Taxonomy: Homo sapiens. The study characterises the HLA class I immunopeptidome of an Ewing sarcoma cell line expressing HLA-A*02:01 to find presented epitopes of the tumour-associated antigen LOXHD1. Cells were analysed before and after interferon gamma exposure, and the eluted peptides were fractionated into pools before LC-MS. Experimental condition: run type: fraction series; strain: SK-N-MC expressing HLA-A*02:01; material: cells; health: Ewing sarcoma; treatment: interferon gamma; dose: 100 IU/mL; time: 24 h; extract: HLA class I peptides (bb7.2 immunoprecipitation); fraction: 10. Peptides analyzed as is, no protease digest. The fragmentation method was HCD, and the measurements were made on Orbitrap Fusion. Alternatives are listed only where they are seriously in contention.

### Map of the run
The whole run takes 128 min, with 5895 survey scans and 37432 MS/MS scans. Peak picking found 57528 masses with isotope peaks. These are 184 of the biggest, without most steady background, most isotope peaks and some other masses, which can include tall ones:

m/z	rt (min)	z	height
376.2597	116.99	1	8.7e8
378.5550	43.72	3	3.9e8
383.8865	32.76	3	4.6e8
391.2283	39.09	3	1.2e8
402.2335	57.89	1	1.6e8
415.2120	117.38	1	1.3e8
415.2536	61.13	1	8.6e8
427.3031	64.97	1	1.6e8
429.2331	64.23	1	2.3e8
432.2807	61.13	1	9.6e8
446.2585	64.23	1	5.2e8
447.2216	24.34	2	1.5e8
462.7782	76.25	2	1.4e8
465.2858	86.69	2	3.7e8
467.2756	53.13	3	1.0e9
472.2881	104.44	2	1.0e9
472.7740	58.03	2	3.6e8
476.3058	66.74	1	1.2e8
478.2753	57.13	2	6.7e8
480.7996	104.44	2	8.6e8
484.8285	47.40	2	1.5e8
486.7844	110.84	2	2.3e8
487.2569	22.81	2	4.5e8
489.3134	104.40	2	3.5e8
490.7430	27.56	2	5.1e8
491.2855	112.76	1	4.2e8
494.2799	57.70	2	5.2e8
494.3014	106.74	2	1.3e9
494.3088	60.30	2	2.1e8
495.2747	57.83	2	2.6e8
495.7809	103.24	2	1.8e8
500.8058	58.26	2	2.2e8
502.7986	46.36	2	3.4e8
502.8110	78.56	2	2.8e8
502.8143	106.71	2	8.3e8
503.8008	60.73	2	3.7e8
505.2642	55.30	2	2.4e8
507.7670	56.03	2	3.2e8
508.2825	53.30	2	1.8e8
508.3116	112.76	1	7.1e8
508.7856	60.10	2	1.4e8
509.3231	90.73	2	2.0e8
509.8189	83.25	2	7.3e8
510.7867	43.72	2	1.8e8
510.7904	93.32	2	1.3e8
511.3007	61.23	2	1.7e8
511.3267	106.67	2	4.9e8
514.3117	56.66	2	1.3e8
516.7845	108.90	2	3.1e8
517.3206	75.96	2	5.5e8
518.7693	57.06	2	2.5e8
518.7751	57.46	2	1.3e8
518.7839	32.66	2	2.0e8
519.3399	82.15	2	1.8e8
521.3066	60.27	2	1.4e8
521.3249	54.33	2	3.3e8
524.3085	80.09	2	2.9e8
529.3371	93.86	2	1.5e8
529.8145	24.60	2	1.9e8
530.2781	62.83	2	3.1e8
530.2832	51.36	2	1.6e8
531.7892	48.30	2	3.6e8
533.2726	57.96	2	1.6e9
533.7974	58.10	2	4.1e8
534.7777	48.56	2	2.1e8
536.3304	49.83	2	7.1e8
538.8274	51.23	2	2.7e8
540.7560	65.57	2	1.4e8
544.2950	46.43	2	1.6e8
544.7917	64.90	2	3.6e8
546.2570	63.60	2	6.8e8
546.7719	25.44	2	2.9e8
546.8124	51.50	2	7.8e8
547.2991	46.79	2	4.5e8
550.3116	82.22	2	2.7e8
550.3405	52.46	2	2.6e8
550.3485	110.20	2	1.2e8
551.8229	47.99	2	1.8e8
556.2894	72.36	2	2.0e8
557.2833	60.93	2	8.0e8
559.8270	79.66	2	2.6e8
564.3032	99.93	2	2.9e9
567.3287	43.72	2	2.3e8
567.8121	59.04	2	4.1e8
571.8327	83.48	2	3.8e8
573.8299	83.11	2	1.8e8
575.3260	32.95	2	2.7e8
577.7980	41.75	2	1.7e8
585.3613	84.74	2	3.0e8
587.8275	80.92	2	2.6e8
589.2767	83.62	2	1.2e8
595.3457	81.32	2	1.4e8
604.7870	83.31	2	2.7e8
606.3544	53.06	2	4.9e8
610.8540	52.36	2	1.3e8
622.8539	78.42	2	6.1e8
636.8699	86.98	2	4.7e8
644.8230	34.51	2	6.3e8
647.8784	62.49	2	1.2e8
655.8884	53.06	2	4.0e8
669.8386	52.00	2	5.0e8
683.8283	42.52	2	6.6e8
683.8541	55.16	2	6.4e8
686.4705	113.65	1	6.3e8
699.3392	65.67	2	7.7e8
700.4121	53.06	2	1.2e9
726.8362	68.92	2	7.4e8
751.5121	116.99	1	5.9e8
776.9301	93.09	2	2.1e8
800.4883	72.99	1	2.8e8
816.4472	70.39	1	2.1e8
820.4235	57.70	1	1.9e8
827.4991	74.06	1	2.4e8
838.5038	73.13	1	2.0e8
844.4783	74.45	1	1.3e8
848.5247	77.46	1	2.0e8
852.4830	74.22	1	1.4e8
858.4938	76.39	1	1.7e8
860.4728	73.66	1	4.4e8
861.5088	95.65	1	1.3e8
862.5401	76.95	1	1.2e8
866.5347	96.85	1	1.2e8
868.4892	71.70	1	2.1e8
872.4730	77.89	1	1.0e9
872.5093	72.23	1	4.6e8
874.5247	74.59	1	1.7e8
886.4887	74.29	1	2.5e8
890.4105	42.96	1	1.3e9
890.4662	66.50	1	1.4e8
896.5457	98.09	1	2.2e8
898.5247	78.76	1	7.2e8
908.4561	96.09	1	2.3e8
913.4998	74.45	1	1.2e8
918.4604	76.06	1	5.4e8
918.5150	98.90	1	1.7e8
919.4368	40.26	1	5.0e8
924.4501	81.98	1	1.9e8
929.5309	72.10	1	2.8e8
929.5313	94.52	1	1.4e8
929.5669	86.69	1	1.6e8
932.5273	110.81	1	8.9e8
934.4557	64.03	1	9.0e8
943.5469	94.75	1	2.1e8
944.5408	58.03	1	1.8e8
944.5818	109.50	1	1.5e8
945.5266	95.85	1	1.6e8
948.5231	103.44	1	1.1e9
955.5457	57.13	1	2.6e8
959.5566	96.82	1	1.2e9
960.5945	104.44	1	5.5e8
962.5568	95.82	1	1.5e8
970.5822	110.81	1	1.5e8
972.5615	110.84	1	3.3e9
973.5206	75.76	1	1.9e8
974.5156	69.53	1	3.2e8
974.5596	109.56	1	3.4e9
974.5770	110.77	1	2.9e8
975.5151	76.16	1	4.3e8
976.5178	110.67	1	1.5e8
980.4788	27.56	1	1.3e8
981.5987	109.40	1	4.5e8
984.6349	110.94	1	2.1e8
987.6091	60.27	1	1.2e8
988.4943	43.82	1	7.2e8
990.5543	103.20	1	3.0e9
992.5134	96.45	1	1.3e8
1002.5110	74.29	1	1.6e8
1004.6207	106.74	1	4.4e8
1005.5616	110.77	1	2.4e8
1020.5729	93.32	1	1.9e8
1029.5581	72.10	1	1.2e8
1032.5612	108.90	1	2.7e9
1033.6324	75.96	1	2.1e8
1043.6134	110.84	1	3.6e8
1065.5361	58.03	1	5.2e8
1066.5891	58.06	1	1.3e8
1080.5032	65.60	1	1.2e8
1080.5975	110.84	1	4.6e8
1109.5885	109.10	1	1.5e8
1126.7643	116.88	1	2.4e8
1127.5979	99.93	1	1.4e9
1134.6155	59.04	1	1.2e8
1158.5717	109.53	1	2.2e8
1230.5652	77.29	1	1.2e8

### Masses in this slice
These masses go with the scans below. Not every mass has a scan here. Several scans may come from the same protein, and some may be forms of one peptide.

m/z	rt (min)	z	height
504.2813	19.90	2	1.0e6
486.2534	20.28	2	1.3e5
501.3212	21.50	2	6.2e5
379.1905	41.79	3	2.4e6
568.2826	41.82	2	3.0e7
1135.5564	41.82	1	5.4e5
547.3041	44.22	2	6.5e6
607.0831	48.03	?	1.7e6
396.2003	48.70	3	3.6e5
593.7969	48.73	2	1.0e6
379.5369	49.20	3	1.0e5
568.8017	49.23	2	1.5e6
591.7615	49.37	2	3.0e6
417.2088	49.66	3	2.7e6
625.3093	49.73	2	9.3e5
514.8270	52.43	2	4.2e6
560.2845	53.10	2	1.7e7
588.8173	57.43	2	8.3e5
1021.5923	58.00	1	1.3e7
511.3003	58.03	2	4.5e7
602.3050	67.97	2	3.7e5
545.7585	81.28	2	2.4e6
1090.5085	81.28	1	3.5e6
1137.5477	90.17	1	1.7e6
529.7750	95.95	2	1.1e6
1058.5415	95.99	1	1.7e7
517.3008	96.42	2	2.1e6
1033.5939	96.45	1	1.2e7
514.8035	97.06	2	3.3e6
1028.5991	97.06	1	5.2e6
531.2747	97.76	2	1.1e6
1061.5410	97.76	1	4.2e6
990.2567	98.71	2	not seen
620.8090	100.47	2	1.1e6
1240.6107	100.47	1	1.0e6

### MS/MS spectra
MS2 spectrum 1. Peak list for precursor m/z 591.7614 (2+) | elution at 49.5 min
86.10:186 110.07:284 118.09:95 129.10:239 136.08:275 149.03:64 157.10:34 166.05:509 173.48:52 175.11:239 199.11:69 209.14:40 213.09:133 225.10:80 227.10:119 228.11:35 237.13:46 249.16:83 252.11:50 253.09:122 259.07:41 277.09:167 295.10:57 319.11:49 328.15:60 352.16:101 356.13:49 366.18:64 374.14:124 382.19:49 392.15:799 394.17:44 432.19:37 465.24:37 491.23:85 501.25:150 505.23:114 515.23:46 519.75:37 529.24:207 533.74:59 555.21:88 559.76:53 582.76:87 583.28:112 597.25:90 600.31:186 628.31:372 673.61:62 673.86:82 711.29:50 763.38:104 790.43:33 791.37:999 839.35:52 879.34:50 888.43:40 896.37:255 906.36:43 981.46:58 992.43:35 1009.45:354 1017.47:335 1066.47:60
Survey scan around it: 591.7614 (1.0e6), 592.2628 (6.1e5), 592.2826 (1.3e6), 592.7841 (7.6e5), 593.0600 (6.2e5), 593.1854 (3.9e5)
Hits:
#1 YLDHVYPEM(+15.99) (prob. 99%)
Protein: Polypeptide N-acetylgalactosaminyltransferase 17 (GALNT17, Q6IS24)
Assigned peaks:
791.37 → b6
392.15 → y3
166.05 → y1
628.31 → b5
1017.47 → b8
110.07 → Imm-H
136.08 → Imm-Y
529.24 → b4
600.31 → a5
86.10 → Imm-L/I
277.09 → y2-H2O
501.25 → a4
374.14 → y3-H2O
253.09 → internal DH
227.10 → internal PE
763.38 → a6
352.16 → internal DHV
555.21 → y4
582.76 → precursor-H2O 2+
249.16 → a2
225.10 → internal DH-CO
199.11 → internal PE-CO
366.18 → internal LDH
328.15 → y3-CH4SO
295.10 → y2
559.76 → precursor-CH4SO 2+
515.23 → internal DHVY
237.13 → internal HV
906.36 → y7
209.14 → internal HV-CO
888.43 → b7
465.24 → internal LDHV

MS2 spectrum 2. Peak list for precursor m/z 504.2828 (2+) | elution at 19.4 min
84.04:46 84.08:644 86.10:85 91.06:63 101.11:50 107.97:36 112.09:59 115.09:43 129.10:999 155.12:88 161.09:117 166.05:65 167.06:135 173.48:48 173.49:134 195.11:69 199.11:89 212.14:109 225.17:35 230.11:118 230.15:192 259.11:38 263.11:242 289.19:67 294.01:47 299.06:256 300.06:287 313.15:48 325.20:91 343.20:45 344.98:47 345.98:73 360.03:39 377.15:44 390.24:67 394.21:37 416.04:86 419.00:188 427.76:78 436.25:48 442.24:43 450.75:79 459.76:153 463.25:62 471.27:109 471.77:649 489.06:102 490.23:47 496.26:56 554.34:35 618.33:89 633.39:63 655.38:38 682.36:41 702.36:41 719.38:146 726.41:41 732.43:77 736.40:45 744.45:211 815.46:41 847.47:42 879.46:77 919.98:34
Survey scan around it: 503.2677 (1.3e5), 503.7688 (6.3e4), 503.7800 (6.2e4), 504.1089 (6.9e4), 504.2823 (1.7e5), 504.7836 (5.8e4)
Hits:
#1 KM(+15.99)TQITKAA (prob. 95%)
Protein: SR-related and CTD-associated factor 8 (SCAF8, Q9UPN6)
Assigned peaks:
84.08 → Imm-K-NH3
459.76 → b8 2+
719.38 → b6
161.09 → y2
212.14 → b2-CH4SO
618.33 → b5
86.10 → Imm-L/I
450.75 → b8-H2O 2+
879.46 → y8
732.43 → y7
390.24 → y4
289.19 → y3
101.11 → a1
84.04 → Imm-Q-NH3
847.47 → b7
815.46 → y8-CH4SO
259.11 → b2-NH3
655.38 → b6-CH4SO

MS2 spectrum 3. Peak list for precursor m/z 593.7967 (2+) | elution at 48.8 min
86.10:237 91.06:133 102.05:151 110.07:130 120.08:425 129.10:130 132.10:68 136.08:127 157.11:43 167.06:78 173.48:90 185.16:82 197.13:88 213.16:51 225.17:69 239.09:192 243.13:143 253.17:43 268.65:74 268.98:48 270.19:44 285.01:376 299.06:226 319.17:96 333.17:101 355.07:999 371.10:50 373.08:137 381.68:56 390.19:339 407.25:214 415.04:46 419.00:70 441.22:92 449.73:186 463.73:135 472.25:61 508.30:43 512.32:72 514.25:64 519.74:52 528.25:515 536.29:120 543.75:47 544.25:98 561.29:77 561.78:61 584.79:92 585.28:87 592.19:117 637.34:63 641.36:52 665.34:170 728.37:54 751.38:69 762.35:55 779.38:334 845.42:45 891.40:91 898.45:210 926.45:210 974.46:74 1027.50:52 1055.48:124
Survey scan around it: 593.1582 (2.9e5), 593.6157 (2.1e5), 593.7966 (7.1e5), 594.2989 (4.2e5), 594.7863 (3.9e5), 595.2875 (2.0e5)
Hits:
#1 RLHEENFEI (prob. 99%)
Protein: CCA tRNA nucleotidyltransferase 1, mitochondrial (TRNT1, Q96Q11)
Assigned peaks:
528.25 → b8 2+
120.08 → Imm-F
390.19 → b6 2+
779.38 → b6
86.10 → Imm-L/I
407.25 → b3
926.45 → b7
898.45 → a7
665.34 → b5
102.05 → Imm-E
243.13 → y2-H2O
463.73 → b7 2+
110.07 → Imm-H
1055.48 → b8
536.29 → b4
333.17 → b5 2+
584.79 → precursor-H2O 2+
585.28 → precursor-NH3 2+
268.65 → b4 2+
751.38 → a6
132.10 → y1
637.34 → a5
381.68 → b6-NH3 2+
762.35 → b6-NH3
1027.50 → a8
519.74 → b8-NH3 2+
270.19 → b2
253.17 → b2-NH3
508.30 → a4

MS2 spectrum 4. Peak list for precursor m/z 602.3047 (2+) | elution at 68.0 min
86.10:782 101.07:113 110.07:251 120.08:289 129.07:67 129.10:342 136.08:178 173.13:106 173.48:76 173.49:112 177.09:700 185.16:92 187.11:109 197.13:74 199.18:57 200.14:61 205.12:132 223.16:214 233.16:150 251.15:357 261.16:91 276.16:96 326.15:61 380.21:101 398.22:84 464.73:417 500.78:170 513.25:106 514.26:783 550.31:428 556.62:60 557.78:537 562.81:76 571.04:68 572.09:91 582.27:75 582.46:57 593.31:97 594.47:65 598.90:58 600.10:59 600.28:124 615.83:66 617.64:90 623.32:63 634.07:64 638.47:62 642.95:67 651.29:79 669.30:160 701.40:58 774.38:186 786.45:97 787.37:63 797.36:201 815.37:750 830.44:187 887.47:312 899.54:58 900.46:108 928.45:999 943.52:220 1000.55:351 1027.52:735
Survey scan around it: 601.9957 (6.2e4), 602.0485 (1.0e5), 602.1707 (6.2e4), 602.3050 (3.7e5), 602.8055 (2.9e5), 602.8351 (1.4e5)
Hits:
#1 HLFDSSQLVSA (prob. 99%)
Protein: Junction-mediating and -regulatory protein (JMY, Q8N9B5)
Assigned peaks:
928.45 → b8
514.26 → b9 2+
86.10 → Imm-L/I
815.37 → b7
1027.52 → b9
177.09 → y2
557.78 → b10 2+
464.73 → b8 2+
251.15 → b2
120.08 → Imm-F
110.07 → Imm-H
223.16 → a2
797.36 → b7-H2O
669.30 → b6-H2O
233.16 → internal LF-CO
600.28 → b5
101.07 → Imm-Q
187.11 → internal VS
900.46 → a8
513.25 → b4
380.21 → b3-H2O
276.16 → y3
261.16 → internal LF
398.22 → b3
582.27 → b5-H2O
787.37 → a7

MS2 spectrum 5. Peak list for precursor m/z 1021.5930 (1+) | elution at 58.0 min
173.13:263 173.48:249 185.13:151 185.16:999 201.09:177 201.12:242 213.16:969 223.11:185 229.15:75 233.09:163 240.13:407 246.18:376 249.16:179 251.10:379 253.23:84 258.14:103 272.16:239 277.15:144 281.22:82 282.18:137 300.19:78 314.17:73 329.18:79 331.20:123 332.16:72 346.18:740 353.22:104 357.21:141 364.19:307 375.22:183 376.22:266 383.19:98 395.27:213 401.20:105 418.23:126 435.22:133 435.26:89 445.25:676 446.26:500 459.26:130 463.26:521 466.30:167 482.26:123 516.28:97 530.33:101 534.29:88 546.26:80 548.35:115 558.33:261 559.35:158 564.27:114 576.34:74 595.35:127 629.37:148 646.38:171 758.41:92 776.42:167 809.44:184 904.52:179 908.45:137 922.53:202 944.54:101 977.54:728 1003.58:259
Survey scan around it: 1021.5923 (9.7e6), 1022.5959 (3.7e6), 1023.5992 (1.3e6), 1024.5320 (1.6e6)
Hits:
#1 VLYSIAEKV (prob. 99%)
Protein: Thioredoxin-like protein 4A (TXNL4A, P83876)
Assigned peaks:
185.16 → a2
213.16 → b2
346.18 → internal LYS-H2O
445.25 → b4-H2O
463.26 → b4
446.26 → y4
240.13 → internal EK-H2O
251.10 → internal YS
246.18 → y2
364.19 → internal LYS
376.22 → b3
173.13 → internal SI-CO
558.33 → b5-H2O
1003.58 → precursor-H2O
201.12 → internal SI
272.16 → internal SIA
922.53 → y8
223.11 → internal YS-CO
809.44 → y7
375.22 → y3
904.52 → b8
249.16 → internal LY-CO
201.09 → internal AE
646.38 → y6
776.42 → b7
233.09 → internal YS-H2O
559.35 → y5
185.13 → internal IA
629.37 → b6-H2O
277.15 → internal LY
357.21 → y3-H2O
435.22 → internal YSIA
548.35 → a5
401.20 → internal SIAE
258.14 → internal EK
758.41 → b7-H2O
435.26 → a4
329.18 → internal AEK
576.34 → b5
314.17 → internal IAE

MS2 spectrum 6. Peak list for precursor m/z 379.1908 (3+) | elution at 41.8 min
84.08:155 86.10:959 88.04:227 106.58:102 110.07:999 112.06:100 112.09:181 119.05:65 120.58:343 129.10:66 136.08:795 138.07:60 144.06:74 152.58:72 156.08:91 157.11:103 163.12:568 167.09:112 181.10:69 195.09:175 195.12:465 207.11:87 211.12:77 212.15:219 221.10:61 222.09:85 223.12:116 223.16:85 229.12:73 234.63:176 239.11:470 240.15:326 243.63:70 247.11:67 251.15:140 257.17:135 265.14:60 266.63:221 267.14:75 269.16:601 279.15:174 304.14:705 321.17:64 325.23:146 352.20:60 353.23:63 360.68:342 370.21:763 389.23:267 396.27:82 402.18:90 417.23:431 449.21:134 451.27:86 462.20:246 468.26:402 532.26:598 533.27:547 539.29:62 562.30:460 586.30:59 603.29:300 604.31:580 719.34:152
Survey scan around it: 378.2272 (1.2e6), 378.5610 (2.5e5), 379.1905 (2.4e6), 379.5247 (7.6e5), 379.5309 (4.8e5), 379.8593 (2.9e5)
Hits:
#1 RM(+15.99)IDAYTHL (prob. 99%)
Protein: Interferon-induced helicase C domain-containing protein 1 (IFIH1, Q9BYX4)
Assigned peaks:
110.07 → Imm-H
86.10 → Imm-L/I
136.08 → Imm-Y
370.21 → y3
304.14 → b2
269.16 → y2
532.26 → b4
604.31 → y5
533.27 → y4
239.11 → internal TH
417.23 → b3
468.26 → b4-CH4SO
240.15 → b2-CH4SO
603.29 → b5
389.23 → a3
88.04 → Imm-D
266.63 → b4 2+
112.09 → Imm-R-NH3
719.34 → y6
251.15 → y2-H2O
402.18 → internal YTH
211.12 → internal TH-CO
267.14 → y4 2+
144.06 → b2-NH3 2+
229.12 → internal ID
152.58 → b2 2+
353.23 → b3-CH4SO
539.29 → b5-CH4SO
221.10 → internal TH-H2O
352.20 → y3-H2O
586.30 → y5-H2O

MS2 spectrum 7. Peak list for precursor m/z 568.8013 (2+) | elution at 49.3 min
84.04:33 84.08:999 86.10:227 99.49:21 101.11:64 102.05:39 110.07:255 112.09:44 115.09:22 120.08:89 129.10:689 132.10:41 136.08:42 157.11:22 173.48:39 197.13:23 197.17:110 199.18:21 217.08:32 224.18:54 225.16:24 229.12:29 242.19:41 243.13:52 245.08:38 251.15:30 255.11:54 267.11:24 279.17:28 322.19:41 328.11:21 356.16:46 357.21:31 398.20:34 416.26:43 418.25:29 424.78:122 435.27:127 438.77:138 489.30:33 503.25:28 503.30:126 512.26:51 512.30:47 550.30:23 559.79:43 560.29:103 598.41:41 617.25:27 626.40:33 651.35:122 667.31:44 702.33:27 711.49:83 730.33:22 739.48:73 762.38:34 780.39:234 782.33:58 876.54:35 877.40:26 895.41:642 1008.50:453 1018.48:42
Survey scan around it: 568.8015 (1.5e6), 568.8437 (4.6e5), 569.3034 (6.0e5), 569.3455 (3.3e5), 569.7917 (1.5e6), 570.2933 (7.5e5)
Hits:
#1 KLDETDRFL (prob. 99%)
Protein: Interferon-induced helicase C domain-containing protein 1 (IFIH1, Q9BYX4)
Assigned peaks:
84.08 → Imm-K-NH3
895.41 → y7
1008.50 → y8
780.39 → y6
86.10 → Imm-L/I
435.27 → y3
651.35 → y5
560.29 → precursor-NH3 2+
120.08 → Imm-F
101.11 → a1
224.18 → b2-H2O
112.09 → Imm-R-NH3
559.79 → precursor-H2O 2+
242.19 → b2
132.10 → y1
102.05 → Imm-E
762.38 → y6-H2O
84.04 → Imm-E-H2O
357.21 → b3
418.25 → y3-NH3
279.17 → y2
503.25 → b8 2+
702.33 → b6
877.40 → y7-H2O
225.16 → b2-NH3
550.30 → y4

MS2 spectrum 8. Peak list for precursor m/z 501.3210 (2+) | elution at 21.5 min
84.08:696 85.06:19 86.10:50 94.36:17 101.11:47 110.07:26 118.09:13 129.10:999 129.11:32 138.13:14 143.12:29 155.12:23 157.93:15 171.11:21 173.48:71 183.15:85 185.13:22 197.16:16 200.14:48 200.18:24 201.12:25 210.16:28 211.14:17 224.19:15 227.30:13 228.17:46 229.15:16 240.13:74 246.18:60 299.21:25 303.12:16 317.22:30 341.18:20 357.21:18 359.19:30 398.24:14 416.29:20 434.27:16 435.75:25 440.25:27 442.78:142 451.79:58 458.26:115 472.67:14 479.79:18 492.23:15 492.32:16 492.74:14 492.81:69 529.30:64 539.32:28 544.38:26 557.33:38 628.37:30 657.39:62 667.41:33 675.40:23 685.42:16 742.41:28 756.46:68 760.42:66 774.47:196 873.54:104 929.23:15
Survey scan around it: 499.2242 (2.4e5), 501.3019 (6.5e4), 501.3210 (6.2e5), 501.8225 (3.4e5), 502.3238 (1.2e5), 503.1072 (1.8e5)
Hits:
#1 KVTEKVAKV (prob. 99%)
Protein: Teashirt homolog 3 (TSHZ3, Q63HK5)
Assigned peaks:
84.08 → Imm-K-NH3
774.47 → y7
442.78 → b8 2+
458.26 → b4
873.54 → y8
492.81 → precursor-NH3 2+
756.46 → b7
246.18 → y2
101.11 → a1
228.17 → b2
667.41 → b6-H2O
359.19 → internal TEK
317.22 → y3
210.16 → b2-H2O
440.25 → b4-H2O
544.38 → y5
299.21 → y3-H2O
200.18 → a2
416.29 → y4
341.18 → internal TEK-H2O
357.21 → internal EKV
211.14 → b2-NH3
492.32 → precursor-H2O 2+
685.42 → b6
229.15 → y2-NH3
434.27 → b8-NH3 2+
118.09 → y1

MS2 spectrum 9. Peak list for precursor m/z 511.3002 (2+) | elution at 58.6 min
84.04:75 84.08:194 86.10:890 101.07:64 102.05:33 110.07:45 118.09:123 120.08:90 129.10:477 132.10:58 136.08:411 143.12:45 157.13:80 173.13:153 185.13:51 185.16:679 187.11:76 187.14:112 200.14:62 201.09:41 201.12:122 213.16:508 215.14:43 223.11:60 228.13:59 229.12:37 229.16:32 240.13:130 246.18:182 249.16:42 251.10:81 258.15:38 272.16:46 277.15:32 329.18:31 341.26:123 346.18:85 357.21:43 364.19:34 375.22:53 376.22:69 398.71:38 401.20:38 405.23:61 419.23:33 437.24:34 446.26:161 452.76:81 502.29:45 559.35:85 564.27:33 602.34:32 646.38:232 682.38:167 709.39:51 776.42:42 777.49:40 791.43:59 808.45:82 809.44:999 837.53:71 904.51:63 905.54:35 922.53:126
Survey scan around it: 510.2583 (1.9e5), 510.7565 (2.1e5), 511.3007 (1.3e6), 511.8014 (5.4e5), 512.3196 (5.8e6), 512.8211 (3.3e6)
The same neutral mass as scan 5, in a different charge state. Shared peaks include that scan's b8, y2, y3, y4, y5, y6, y7 and y8.
Hits:
#1 VLYSIAEKV (prob. 99%)
Protein: Thioredoxin-like protein 4A (TXNL4A, P83876)
Assigned peaks:
809.44 → y7
86.10 → Imm-L/I
185.16 → a2
213.16 → b2
136.08 → Imm-Y
646.38 → y6
84.08 → Imm-K-NH3
246.18 → y2
446.26 → y4
173.13 → internal SI-CO
240.13 → internal EK-H2O
922.53 → y8
118.09 → y1
201.12 → internal SI
346.18 → internal LYS-H2O
559.35 → y5
251.10 → internal YS
452.76 → b8 2+
157.13 → internal IA-CO
84.04 → Imm-E-H2O
376.22 → b3
904.51 → b8
405.23 → y7 2+
223.11 → internal YS-CO
791.43 → y7-H2O
375.22 → y3
185.13 → internal IA
272.16 → internal SIA
502.29 → precursor-H2O 2+
357.21 → y3-H2O
776.42 → b7
249.16 → internal LY-CO
201.09 → internal AE
401.20 → internal SIAE
258.15 → internal EK
364.19 → internal LYS
102.05 → Imm-E
277.15 → internal LY
229.16 → y2-NH3
329.18 → internal AEK

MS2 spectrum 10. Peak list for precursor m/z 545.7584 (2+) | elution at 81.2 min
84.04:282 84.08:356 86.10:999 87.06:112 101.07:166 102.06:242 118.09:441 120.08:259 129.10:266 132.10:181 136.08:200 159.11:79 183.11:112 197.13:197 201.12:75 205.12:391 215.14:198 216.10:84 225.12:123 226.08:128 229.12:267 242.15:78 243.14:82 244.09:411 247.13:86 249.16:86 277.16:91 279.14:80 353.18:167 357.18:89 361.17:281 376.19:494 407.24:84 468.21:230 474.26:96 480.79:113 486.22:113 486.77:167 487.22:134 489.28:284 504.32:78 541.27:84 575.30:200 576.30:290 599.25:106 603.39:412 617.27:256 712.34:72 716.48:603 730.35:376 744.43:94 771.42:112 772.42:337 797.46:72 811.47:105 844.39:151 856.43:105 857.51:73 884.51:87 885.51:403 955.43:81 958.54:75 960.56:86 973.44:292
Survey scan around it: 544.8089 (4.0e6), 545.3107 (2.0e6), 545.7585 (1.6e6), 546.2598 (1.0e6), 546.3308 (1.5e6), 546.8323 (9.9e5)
Hits:
#1 ELQDMINEV (prob. 99%)
Protein: Calmodulin-1 (CALM1, P0DP23)
Assigned peaks:
86.10 → Imm-L/I
118.09 → y1
730.35 → b6
973.44 → b8
84.04 → Imm-E-H2O
361.17 → y3
229.12 → y2-H2O
617.27 → b5
102.06 → a1
468.21 → b4-H2O
215.14 → a2
353.18 → b3-H2O
101.07 → Imm-Q
844.39 → b7
225.12 → b2-H2O
486.22 → b4
87.06 → Imm-N
599.25 → b5-H2O
474.26 → y4
357.18 → internal LQD
247.13 → y2
243.14 → b2
955.43 → b8-H2O
712.34 → b6-H2O
Probably co-isolated: KVIYVLPM(+15.99)L (2+), giving y1 132.10, y2 279.14, y3 376.19, y4 489.28, b4 504.32, b5 603.39, b6 716.48

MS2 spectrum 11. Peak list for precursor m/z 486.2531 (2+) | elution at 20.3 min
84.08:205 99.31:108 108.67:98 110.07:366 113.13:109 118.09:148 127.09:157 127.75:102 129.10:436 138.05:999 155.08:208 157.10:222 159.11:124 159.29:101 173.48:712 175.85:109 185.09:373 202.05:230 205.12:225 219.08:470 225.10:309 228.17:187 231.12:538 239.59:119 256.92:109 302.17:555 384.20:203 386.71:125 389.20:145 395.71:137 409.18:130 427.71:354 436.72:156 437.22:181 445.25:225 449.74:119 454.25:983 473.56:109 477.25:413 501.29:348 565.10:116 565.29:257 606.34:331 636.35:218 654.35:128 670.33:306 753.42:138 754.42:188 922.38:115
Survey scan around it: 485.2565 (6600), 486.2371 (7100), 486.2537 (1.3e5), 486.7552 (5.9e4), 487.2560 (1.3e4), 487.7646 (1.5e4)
Hits:
#1 AM(+15.99)VKHSPSV (prob. 99%)
Protein: Probable helicase senataxin (SETX, Q7Z333)
Assigned peaks:
454.25 → precursor-CH4SO 2+
302.17 → y3
219.08 → b2
477.25 → precursor-H2O 2+
110.07 → Imm-H
427.71 → b8 2+
606.34 → b6-CH4SO
670.33 → b6
565.29 → b5-H2O
205.12 → y2
636.35 → y6-H2O
155.08 → b2-CH4SO
84.08 → Imm-K-NH3
384.20 → b7 2+
118.09 → y1
389.20 → y4
753.42 → y7
409.18 → internal HSPS
654.35 → y6

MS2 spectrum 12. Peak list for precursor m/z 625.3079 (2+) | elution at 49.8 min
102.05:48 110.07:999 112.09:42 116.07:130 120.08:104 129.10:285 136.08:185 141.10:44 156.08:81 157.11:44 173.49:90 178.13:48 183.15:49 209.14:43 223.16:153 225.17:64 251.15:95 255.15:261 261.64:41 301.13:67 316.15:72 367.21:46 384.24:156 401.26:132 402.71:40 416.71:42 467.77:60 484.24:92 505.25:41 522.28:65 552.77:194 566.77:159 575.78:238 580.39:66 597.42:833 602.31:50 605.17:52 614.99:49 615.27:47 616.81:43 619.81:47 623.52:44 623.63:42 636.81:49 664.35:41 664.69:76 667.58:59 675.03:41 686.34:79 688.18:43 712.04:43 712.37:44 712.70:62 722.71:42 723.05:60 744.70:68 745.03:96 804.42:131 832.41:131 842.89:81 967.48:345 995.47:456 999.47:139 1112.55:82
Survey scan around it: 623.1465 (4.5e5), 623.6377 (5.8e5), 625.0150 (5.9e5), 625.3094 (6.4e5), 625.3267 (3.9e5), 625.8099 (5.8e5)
Hits:
#1 HLDRYFYHV (prob. 99%)
Protein: Teashirt homolog 3 (TSHZ3, Q63HK5)
Assigned peaks:
110.07 → Imm-H
995.47 → b7
967.48 → a7
255.15 → y2
136.08 → Imm-Y
566.77 → b8 2+
223.16 → a2
999.47 → y7
804.42 → a6
832.41 → b6
120.08 → Imm-F
251.15 → b2
1112.55 → y8
522.28 → b4
416.71 → b6 2+
112.09 → Imm-R-NH3
505.25 → b4-NH3
261.64 → b4 2+

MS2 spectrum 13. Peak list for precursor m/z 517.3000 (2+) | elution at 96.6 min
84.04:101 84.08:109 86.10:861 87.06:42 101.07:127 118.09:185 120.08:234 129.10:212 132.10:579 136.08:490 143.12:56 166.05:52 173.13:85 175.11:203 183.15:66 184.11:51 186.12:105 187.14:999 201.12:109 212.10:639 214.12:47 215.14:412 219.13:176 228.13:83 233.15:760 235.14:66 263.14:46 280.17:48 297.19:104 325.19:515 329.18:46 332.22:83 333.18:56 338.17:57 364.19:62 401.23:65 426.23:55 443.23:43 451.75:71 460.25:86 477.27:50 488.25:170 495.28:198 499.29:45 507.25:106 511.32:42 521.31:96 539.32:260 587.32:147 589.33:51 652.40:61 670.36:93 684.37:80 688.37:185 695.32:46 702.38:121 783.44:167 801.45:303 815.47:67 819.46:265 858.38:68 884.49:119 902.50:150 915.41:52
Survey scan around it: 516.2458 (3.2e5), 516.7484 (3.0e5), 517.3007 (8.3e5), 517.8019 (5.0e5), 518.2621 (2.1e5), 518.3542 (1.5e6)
Hits:
#1 TLPNIYVTL (prob. 90%)
Assigned peaks:
187.14 → a2
86.10 → Imm-L/I
233.15 → y2
212.10 → internal PN
132.10 → y1
325.19 → internal LPN
136.08 → Imm-Y
215.14 → b2
801.45 → b7
819.46 → y7
539.32 → b5
495.28 → y4
688.37 → internal PNIYVT
488.25 → internal PNIY
783.44 → b7-H2O
902.50 → b8
587.32 → internal PNIYV
702.38 → b6
884.49 → b8-H2O
201.12 → internal VT
521.31 → b5-H2O
173.13 → internal VT-CO
228.13 → internal NI
332.22 → y3
684.37 → b6-H2O
235.14 → internal YV-CO
364.19 → internal YVT
426.23 → b4
184.11 → internal PN-CO
477.27 → y4-H2O
263.14 → internal YV
511.32 → a5
87.06 → Imm-N

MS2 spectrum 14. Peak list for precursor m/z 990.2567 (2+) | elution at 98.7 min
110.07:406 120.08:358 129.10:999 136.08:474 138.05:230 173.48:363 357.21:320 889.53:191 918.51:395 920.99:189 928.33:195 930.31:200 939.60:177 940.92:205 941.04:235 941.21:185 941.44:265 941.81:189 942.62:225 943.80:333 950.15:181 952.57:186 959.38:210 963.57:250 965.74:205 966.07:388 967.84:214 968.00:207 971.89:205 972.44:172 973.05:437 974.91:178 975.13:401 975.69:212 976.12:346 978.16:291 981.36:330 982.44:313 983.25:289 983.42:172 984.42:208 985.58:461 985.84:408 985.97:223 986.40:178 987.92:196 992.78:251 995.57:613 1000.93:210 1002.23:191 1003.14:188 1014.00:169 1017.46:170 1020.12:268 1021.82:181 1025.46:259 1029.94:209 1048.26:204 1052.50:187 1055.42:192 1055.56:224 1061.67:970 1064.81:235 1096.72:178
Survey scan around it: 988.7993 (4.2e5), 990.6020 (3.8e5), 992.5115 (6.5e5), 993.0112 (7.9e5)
Hits: unidentified

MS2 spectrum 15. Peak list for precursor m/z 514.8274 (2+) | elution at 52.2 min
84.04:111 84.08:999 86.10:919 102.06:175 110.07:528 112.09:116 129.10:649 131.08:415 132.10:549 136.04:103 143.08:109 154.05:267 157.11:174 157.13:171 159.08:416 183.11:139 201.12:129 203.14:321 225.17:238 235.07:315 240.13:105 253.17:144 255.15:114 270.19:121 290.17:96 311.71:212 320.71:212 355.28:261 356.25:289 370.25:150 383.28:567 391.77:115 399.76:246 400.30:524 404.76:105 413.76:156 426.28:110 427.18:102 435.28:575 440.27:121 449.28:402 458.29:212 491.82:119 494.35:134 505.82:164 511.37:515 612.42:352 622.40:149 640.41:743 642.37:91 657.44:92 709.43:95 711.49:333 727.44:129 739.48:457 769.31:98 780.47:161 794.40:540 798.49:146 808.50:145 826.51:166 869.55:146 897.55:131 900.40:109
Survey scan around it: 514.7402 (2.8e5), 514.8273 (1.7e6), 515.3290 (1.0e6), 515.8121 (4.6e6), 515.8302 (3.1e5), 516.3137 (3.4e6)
Hits:
#1 RLLKEVSAL (prob. 99%)
Protein: Probable inactive tRNA-specific adenosine deaminase-like protein 3 (ADAT3, Q96EY9)
Assigned peaks:
84.08 → Imm-K-NH3
86.10 → Imm-L/I
640.41 → b5
383.28 → b3
132.10 → y1
511.37 → b4
739.48 → b6
159.08 → internal SA
131.08 → internal SA-CO
449.28 → b8 2+
612.42 → a5
711.49 → a6
203.14 → y2
355.28 → a3
320.71 → b5 2+
311.71 → b5-H2O 2+
102.06 → Imm-E
826.51 → b7
505.82 → precursor-H2O 2+
413.76 → b7 2+
370.25 → b6 2+
622.40 → b5-H2O
869.55 → a8
808.50 → b7-H2O
253.17 → b2-NH3
494.35 → b4-NH3
897.55 → b8
440.27 → b8-H2O 2+
270.19 → b2
112.09 → Imm-R-NH3
84.04 → Imm-E-H2O
404.76 → b7-H2O 2+
290.17 → y3

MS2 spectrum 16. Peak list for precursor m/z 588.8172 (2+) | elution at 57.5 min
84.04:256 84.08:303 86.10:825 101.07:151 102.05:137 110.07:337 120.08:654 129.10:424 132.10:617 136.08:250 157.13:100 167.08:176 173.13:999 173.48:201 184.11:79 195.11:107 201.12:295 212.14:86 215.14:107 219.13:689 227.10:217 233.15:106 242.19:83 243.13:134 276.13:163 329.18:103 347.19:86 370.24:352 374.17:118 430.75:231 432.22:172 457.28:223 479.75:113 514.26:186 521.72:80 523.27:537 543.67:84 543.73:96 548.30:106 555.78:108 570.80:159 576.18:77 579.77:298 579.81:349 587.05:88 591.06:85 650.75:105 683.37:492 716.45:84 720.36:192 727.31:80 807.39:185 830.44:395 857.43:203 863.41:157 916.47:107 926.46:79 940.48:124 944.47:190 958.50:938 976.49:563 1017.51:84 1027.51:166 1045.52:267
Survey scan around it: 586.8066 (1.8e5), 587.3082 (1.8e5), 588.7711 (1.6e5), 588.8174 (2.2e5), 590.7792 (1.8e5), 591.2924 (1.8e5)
Hits:
#1 KLQSPEFQSL (prob. 99%)
Protein: CCA tRNA nucleotidyltransferase 1, mitochondrial (TRNT1, Q96Q11)
Assigned peaks:
958.50 → b8
86.10 → Imm-L/I
219.13 → y2
120.08 → Imm-F
132.10 → y1
523.27 → b9 2+
683.37 → b6
830.44 → b7
370.24 → b3
579.81 → precursor-H2O 2+
84.08 → Imm-K-NH3
201.12 → y2-H2O
84.04 → Imm-E-H2O
457.28 → b4
227.10 → internal PE
720.36 → y6
514.26 → b9-H2O 2+
807.39 → y7
276.13 → internal FQ
101.07 → Imm-Q
102.05 → Imm-E
940.48 → b8-H2O
374.17 → internal PEF
479.75 → b8 2+
329.18 → y3-H2O
347.19 → y3
242.19 → b2

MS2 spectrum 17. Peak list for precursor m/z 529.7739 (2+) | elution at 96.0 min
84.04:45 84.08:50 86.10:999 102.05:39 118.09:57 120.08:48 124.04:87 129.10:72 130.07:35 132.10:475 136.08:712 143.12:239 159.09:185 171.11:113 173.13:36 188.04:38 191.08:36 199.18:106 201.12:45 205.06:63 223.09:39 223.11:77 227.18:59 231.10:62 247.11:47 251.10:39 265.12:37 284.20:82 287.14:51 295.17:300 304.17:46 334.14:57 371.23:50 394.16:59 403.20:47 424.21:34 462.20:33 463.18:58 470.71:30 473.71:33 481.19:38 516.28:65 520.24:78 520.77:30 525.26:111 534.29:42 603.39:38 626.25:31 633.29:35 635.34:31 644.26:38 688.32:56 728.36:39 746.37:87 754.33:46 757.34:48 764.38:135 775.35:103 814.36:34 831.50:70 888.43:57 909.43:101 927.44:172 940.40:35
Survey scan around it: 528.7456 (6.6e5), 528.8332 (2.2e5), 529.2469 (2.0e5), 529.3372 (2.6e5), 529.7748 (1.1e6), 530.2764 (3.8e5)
Hits:
#1 GLISYTEYL (prob. 99%)
Protein: Calcium uptake protein 2, mitochondrial (MICU2, Q8IYU8)
Assigned peaks:
86.10 → Imm-L/I
136.08 → Imm-Y
132.10 → y1
295.17 → y2
143.12 → a2
927.44 → b8
764.38 → b7
171.11 → b2
525.26 → y4
199.18 → internal LI-CO
775.35 → y6
909.43 → b8-H2O
746.37 → b7-H2O
284.20 → b3
223.11 → internal SY-CO
516.28 → b5-H2O
231.10 → internal TE
394.16 → internal YTE
227.18 → internal LI
888.43 → y7
688.32 → y5
371.23 → b4
757.34 → y6-H2O
247.11 → internal YT-H2O
84.04 → Imm-E-H2O
201.12 → internal IS
534.29 → b5
251.10 → internal SY
102.05 → Imm-E
481.19 → internal SYTE
265.12 → internal YT
173.13 → internal IS-CO
424.21 → y3
635.34 → b6
520.77 → precursor-H2O 2+

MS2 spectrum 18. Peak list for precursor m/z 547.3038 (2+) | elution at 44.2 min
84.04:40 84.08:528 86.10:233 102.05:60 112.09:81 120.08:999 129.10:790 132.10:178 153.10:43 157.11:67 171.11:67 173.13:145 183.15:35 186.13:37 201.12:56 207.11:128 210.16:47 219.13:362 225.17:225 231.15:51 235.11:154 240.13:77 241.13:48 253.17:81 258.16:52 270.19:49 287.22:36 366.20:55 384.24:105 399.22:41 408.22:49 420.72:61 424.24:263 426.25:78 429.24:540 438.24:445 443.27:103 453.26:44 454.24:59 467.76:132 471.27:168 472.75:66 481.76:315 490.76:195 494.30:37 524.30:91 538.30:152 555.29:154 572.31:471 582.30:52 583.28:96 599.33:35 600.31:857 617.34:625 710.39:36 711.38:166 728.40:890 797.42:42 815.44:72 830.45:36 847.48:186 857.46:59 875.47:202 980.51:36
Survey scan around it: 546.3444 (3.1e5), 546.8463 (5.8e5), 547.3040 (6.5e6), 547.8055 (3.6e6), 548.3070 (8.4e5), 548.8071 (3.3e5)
Hits:
#1 RLNSEKFSL (prob. 99%)
Protein: Nonsense-mediated mRNA decay factor SMG8 (SMG8, Q8ND04)
Assigned peaks:
120.08 → Imm-F
728.40 → b6
600.31 → b5
429.24 → b7-H2O 2+
84.08 → Imm-K-NH3
572.31 → a5
438.24 → b7 2+
219.13 → y2
481.76 → b8 2+
86.10 → Imm-L/I
875.47 → b7
847.48 → a7
132.10 → y1
471.27 → b4
711.38 → b6-NH3
235.11 → internal FS
538.30 → precursor-H2O 2+
207.11 → internal FS-CO
384.24 → b3
443.27 → a4
583.28 → b5-NH3
112.09 → Imm-R-NH3
253.17 → b2-NH3
472.75 → b8-H2O 2+
102.05 → Imm-E
454.24 → b4-NH3
857.46 → b7-H2O
201.12 → y2-H2O
366.20 → y3
582.30 → b5-H2O
270.19 → b2
453.26 → b4-H2O
84.04 → Imm-E-H2O
494.30 → y4
710.39 → b6-H2O

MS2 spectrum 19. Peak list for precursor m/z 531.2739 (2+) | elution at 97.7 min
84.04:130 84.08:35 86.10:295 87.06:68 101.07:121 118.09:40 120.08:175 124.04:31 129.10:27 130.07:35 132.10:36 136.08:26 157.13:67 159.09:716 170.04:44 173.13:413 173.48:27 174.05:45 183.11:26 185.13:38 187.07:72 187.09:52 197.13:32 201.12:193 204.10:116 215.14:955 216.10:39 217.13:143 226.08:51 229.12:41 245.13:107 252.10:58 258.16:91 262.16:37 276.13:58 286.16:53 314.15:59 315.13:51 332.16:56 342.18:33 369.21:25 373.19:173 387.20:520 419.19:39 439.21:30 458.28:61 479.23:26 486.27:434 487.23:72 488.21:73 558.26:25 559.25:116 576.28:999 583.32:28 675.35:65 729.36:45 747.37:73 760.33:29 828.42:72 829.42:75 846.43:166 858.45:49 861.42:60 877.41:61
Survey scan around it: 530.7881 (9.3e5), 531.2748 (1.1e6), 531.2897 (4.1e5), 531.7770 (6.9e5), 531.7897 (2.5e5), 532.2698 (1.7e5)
Hits:
#1 SLWVPFQNA (prob. 99%)
Protein: HUWE1-associated protein modifying stress responses 1 (HAPSTR1, Q14CZ0)
Assigned peaks:
576.28 → y5
159.09 → Imm-W
387.20 → b3
486.27 → b4
173.13 → a2
86.10 → Imm-L/I
201.12 → b2
120.08 → Imm-F
373.19 → internal PFQ
217.13 → internal PF-CO
84.04 → Imm-Q-NH3
101.07 → Imm-Q
204.10 → y2
559.25 → y5-NH3
245.13 → internal PF
258.16 → internal WV-CO
187.07 → y2-NH3
487.23 → internal PFQN
87.06 → Imm-N
675.35 → y6
458.28 → a4
861.42 → y7
314.15 → y3-H2O
276.13 → internal FQ
332.16 → y3
286.16 → internal WV
315.13 → y3-NH3
858.45 → b7
197.13 → internal VP
583.32 → b5
479.23 → y4
183.11 → b2-H2O

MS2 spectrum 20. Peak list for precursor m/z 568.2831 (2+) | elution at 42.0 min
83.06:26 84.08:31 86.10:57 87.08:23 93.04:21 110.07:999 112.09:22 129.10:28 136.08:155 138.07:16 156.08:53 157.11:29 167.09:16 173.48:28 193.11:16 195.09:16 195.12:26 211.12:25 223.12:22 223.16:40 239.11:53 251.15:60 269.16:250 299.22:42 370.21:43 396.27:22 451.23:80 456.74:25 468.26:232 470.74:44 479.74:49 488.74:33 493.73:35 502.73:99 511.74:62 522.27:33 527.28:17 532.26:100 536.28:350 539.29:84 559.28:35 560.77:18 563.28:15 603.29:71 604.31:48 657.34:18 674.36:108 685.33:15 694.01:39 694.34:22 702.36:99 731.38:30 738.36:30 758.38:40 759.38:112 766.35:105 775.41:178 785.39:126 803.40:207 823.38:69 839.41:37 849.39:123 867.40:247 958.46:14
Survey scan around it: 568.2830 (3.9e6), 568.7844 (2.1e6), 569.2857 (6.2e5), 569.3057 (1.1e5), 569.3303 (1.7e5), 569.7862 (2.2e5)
The same neutral mass as scan 6, at another charge and at about the same time. Shared peaks include that scan's b4, b5, y2, y3 and y5.
Hits:
#1 RM(+15.99)IDAYTHL (prob. 99%)
Protein: Interferon-induced helicase C domain-containing protein 1 (IFIH1, Q9BYX4)
Assigned peaks:
110.07 → Imm-H
536.28 → precursor-CH4SO 2+
269.16 → y2
867.40 → b7
468.26 → b4-CH4SO
803.40 → b7-CH4SO
136.08 → Imm-Y
849.39 → b7-H2O
766.35 → b6
532.26 → b4
702.36 → b6-CH4SO
502.73 → b8 2+
539.29 → b5-CH4SO
603.29 → b5
251.15 → y2-H2O
86.10 → Imm-L/I
239.11 → internal TH
604.31 → y5
370.21 → y3
839.41 → a7
559.28 → precursor-H2O 2+
493.73 → b8-H2O 2+
738.36 → a6
211.12 → internal TH-CO
112.09 → Imm-R-NH3

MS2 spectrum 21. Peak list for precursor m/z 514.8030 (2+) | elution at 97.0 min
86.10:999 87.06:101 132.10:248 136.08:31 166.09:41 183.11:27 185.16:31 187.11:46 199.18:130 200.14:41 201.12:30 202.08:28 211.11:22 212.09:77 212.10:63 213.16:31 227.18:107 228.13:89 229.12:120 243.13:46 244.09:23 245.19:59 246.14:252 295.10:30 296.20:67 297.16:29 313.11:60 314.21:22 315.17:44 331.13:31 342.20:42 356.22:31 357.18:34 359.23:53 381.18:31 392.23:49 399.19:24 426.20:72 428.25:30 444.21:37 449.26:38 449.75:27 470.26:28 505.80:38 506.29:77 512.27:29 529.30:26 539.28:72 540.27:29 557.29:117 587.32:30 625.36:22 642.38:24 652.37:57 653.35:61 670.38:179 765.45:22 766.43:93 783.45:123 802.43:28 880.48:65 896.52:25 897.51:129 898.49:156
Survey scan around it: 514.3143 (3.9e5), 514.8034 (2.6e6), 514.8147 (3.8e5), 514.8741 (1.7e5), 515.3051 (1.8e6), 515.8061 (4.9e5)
Hits:
#1 ILENSLLNL (prob. 99%)
Protein: Interferon-induced helicase C domain-containing protein 1 (IFIH1, Q9BYX4)
Assigned peaks:
86.10 → Imm-L/I
246.14 → y2
132.10 → y1
670.38 → b6
898.49 → y8-NH3
199.18 → a2
897.51 → b8
783.45 → b7
229.12 → y2-NH3
557.29 → b5
227.18 → b2
87.06 → Imm-N
766.43 → b7-NH3
228.13 → y2-H2O
506.29 → precursor-NH3 2+
539.28 → b5-H2O
296.20 → internal SLL-H2O
880.48 → b8-NH3
653.35 → b6-NH3
313.11 → internal ENS-H2O
652.37 → b6-H2O
359.23 → y3
243.13 → internal LE
315.17 → internal NSL
342.20 → y3-NH3
505.80 → precursor-H2O 2+
444.21 → internal LENS
357.18 → internal LEN
356.22 → b3
331.13 → internal ENS
428.25 → internal NSLL
201.12 → internal SL
297.16 → internal NSL-H2O
540.27 → b5-NH3
802.43 → y7
470.26 → b4
202.08 → internal NS
183.11 → internal SL-H2O
529.30 → a5
642.38 → a6
244.09 → internal EN
314.21 → internal SLL
765.45 → b7-H2O

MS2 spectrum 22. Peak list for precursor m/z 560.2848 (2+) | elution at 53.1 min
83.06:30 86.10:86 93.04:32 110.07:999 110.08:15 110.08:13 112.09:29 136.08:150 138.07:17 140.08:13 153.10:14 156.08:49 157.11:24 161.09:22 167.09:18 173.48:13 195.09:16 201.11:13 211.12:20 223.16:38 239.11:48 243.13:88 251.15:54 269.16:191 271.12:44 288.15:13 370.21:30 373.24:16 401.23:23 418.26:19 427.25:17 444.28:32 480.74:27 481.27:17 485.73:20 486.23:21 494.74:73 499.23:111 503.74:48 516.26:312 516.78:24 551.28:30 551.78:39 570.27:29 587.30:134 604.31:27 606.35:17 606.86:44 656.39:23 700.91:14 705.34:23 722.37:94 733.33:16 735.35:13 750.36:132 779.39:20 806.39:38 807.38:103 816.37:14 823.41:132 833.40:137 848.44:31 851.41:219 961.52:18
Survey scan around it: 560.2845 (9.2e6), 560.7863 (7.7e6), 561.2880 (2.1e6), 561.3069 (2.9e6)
Relative to scan 6, the neutral mass is about 16.00 Da lighter. Recurring here: scan 6's y2, y3 and y5. Moved by the same mass: that scan's b2 to 288.15, b3 to 401.23, b4 to 516.26, b5 to 587.30.
Hits:
#1 RMIDAYTHL (prob. 99%)
Protein: Interferon-induced helicase C domain-containing protein 1 (IFIH1, Q9BYX4)
Assigned peaks:
110.07 → Imm-H
516.26 → b4
851.41 → b7
269.16 → y2
136.08 → Imm-Y
833.40 → b7-H2O
587.30 → b5
823.41 → a7
750.36 → b6
499.23 → b4-NH3
722.37 → a6
86.10 → Imm-L/I
494.74 → b8 2+
251.15 → y2-H2O
239.11 → internal TH
271.12 → b2-NH3
551.78 → precursor-H2O 2+ iso1
370.21 → y3
551.28 → precursor-H2O 2+
570.27 → b5-NH3
112.09 → Imm-R-NH3
604.31 → y5
401.23 → b3
486.23 → b8-H2O 2+ iso1
211.12 → internal TH-CO
485.73 → b8-H2O 2+
373.24 → a3
733.33 → b6-NH3
288.15 → b2

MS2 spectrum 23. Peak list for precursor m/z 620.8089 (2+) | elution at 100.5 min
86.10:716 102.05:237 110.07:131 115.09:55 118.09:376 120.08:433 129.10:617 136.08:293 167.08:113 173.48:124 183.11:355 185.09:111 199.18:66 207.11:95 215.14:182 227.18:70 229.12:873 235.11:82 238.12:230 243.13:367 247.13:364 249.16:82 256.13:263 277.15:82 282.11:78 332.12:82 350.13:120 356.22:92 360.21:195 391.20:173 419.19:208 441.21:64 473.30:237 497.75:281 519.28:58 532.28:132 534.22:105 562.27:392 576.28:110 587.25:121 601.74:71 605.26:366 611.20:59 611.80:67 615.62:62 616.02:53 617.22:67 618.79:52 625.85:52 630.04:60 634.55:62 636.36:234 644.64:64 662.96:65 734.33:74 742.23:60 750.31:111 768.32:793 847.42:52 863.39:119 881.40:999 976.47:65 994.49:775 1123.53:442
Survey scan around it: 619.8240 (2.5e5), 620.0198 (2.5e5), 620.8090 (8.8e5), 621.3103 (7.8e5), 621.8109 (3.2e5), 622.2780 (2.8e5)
Hits:
#1 FSDPSAYILEV (prob. 99%)
Protein: Protein TASOR 2 (TASOR2, Q5VWN6)
Assigned peaks:
881.40 → b8
229.12 → y2-H2O
768.32 → b7
994.49 → b9
86.10 → Imm-L/I
1123.53 → b10
120.08 → Imm-F
118.09 → y1
243.13 → internal LE
605.26 → b6
247.13 → y2
136.08 → Imm-Y
256.13 → internal PSA
102.05 → Imm-E
473.30 → y4
636.36 → y5
238.12 → internal PSA-H2O
419.19 → internal PSAY
360.21 → y3
215.14 → internal LE-CO
532.28 → internal PSAYI
587.25 → b6-H2O
350.13 → b3
863.39 → b8-H2O
167.08 → internal PS-H2O
185.09 → internal PS
750.31 → b7-H2O
534.22 → b5
207.11 → a2
356.22 → internal ILE
277.15 → internal YI
332.12 → b3-H2O
249.16 → internal YI-CO
235.11 → b2
227.18 → internal IL
611.80 → precursor-H2O 2+
199.18 → internal IL-CO
976.47 → b9-H2O
519.28 → internal YILE

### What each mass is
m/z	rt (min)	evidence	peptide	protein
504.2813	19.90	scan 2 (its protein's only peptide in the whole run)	KM(+15.99)TQITKAA	SCAF8 (rests on one peptide)
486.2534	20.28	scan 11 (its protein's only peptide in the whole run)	AM(+15.99)VKHSPSV	SETX (rests on one peptide)
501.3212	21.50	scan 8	KVTEKVAKV	TSHZ3
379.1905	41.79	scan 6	RM(+15.99)IDAYTHL	IFIH1
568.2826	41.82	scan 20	RM(+15.99)IDAYTHL	IFIH1
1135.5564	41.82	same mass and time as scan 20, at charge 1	RM(+15.99)IDAYTHL	IFIH1
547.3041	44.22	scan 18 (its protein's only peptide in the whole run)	RLNSEKFSL	SMG8 (rests on one peptide)
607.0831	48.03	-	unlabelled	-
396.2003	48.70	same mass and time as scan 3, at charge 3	RLHEENFEI	TRNT1
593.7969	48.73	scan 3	RLHEENFEI	TRNT1
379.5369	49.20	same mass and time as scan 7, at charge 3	KLDETDRFL	IFIH1
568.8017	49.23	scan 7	KLDETDRFL	IFIH1
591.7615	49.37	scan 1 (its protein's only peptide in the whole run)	YLDHVYPEM(+15.99)	GALNT17 (rests on one peptide)
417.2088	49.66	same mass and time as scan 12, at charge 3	HLDRYFYHV	TSHZ3
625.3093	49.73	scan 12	HLDRYFYHV	TSHZ3
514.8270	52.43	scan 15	RLLKEVSAL	ADAT3
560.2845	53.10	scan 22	RMIDAYTHL	IFIH1
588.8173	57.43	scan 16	KLQSPEFQSL	TRNT1
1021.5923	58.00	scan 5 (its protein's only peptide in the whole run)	VLYSIAEKV	TXNL4A (rests on one peptide)
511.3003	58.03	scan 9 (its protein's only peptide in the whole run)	VLYSIAEKV	TXNL4A (rests on one peptide)
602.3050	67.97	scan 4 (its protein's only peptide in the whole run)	HLFDSSQLVSA	JMY (rests on one peptide)
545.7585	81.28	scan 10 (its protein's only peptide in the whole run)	ELQDMINEV	CALM1 (rests on one peptide)
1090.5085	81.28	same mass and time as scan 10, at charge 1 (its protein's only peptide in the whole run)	ELQDMINEV	CALM1 (rests on one peptide)
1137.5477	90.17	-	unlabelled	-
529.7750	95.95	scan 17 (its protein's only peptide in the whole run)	GLISYTEYL	MICU2 (rests on one peptide)
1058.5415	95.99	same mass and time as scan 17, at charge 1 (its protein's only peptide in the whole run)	GLISYTEYL	MICU2 (rests on one peptide)
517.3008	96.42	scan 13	TLPNIYVTL	-
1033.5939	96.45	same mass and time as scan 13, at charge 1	TLPNIYVTL	-
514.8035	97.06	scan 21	ILENSLLNL	IFIH1
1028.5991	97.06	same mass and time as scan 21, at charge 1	ILENSLLNL	IFIH1
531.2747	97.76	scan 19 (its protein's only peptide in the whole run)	SLWVPFQNA	HAPSTR1 (rests on one peptide)
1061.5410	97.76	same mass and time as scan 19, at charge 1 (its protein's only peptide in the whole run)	SLWVPFQNA	HAPSTR1 (rests on one peptide)
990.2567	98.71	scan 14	unlabelled	-
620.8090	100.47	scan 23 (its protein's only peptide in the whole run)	FSDPSAYILEV	TASOR2 (rests on one peptide)
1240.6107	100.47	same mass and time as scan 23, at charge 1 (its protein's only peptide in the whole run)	FSDPSAYILEV	TASOR2 (rests on one peptide)

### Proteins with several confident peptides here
- Scans 3 and 16: 2 peptides of CCA tRNA nucleotidyltransferase 1, mitochondrial (TRNT1, Q96Q11). These scans cover residues 31-40 and 114-122 of its 434 residues.
- Scans 6, 7, 20, 21 and 22: 3 peptides of Interferon-induced helicase C domain-containing protein 1 (IFIH1, Q9BYX4). These scans cover residues 416-424, 618-626 and 668-676 of its 1025 residues.
- Scans 8 and 12: 2 peptides of Teashirt homolog 3 (TSHZ3, Q63HK5). These scans cover residues 616-624 and 776-784 of its 1081 residues.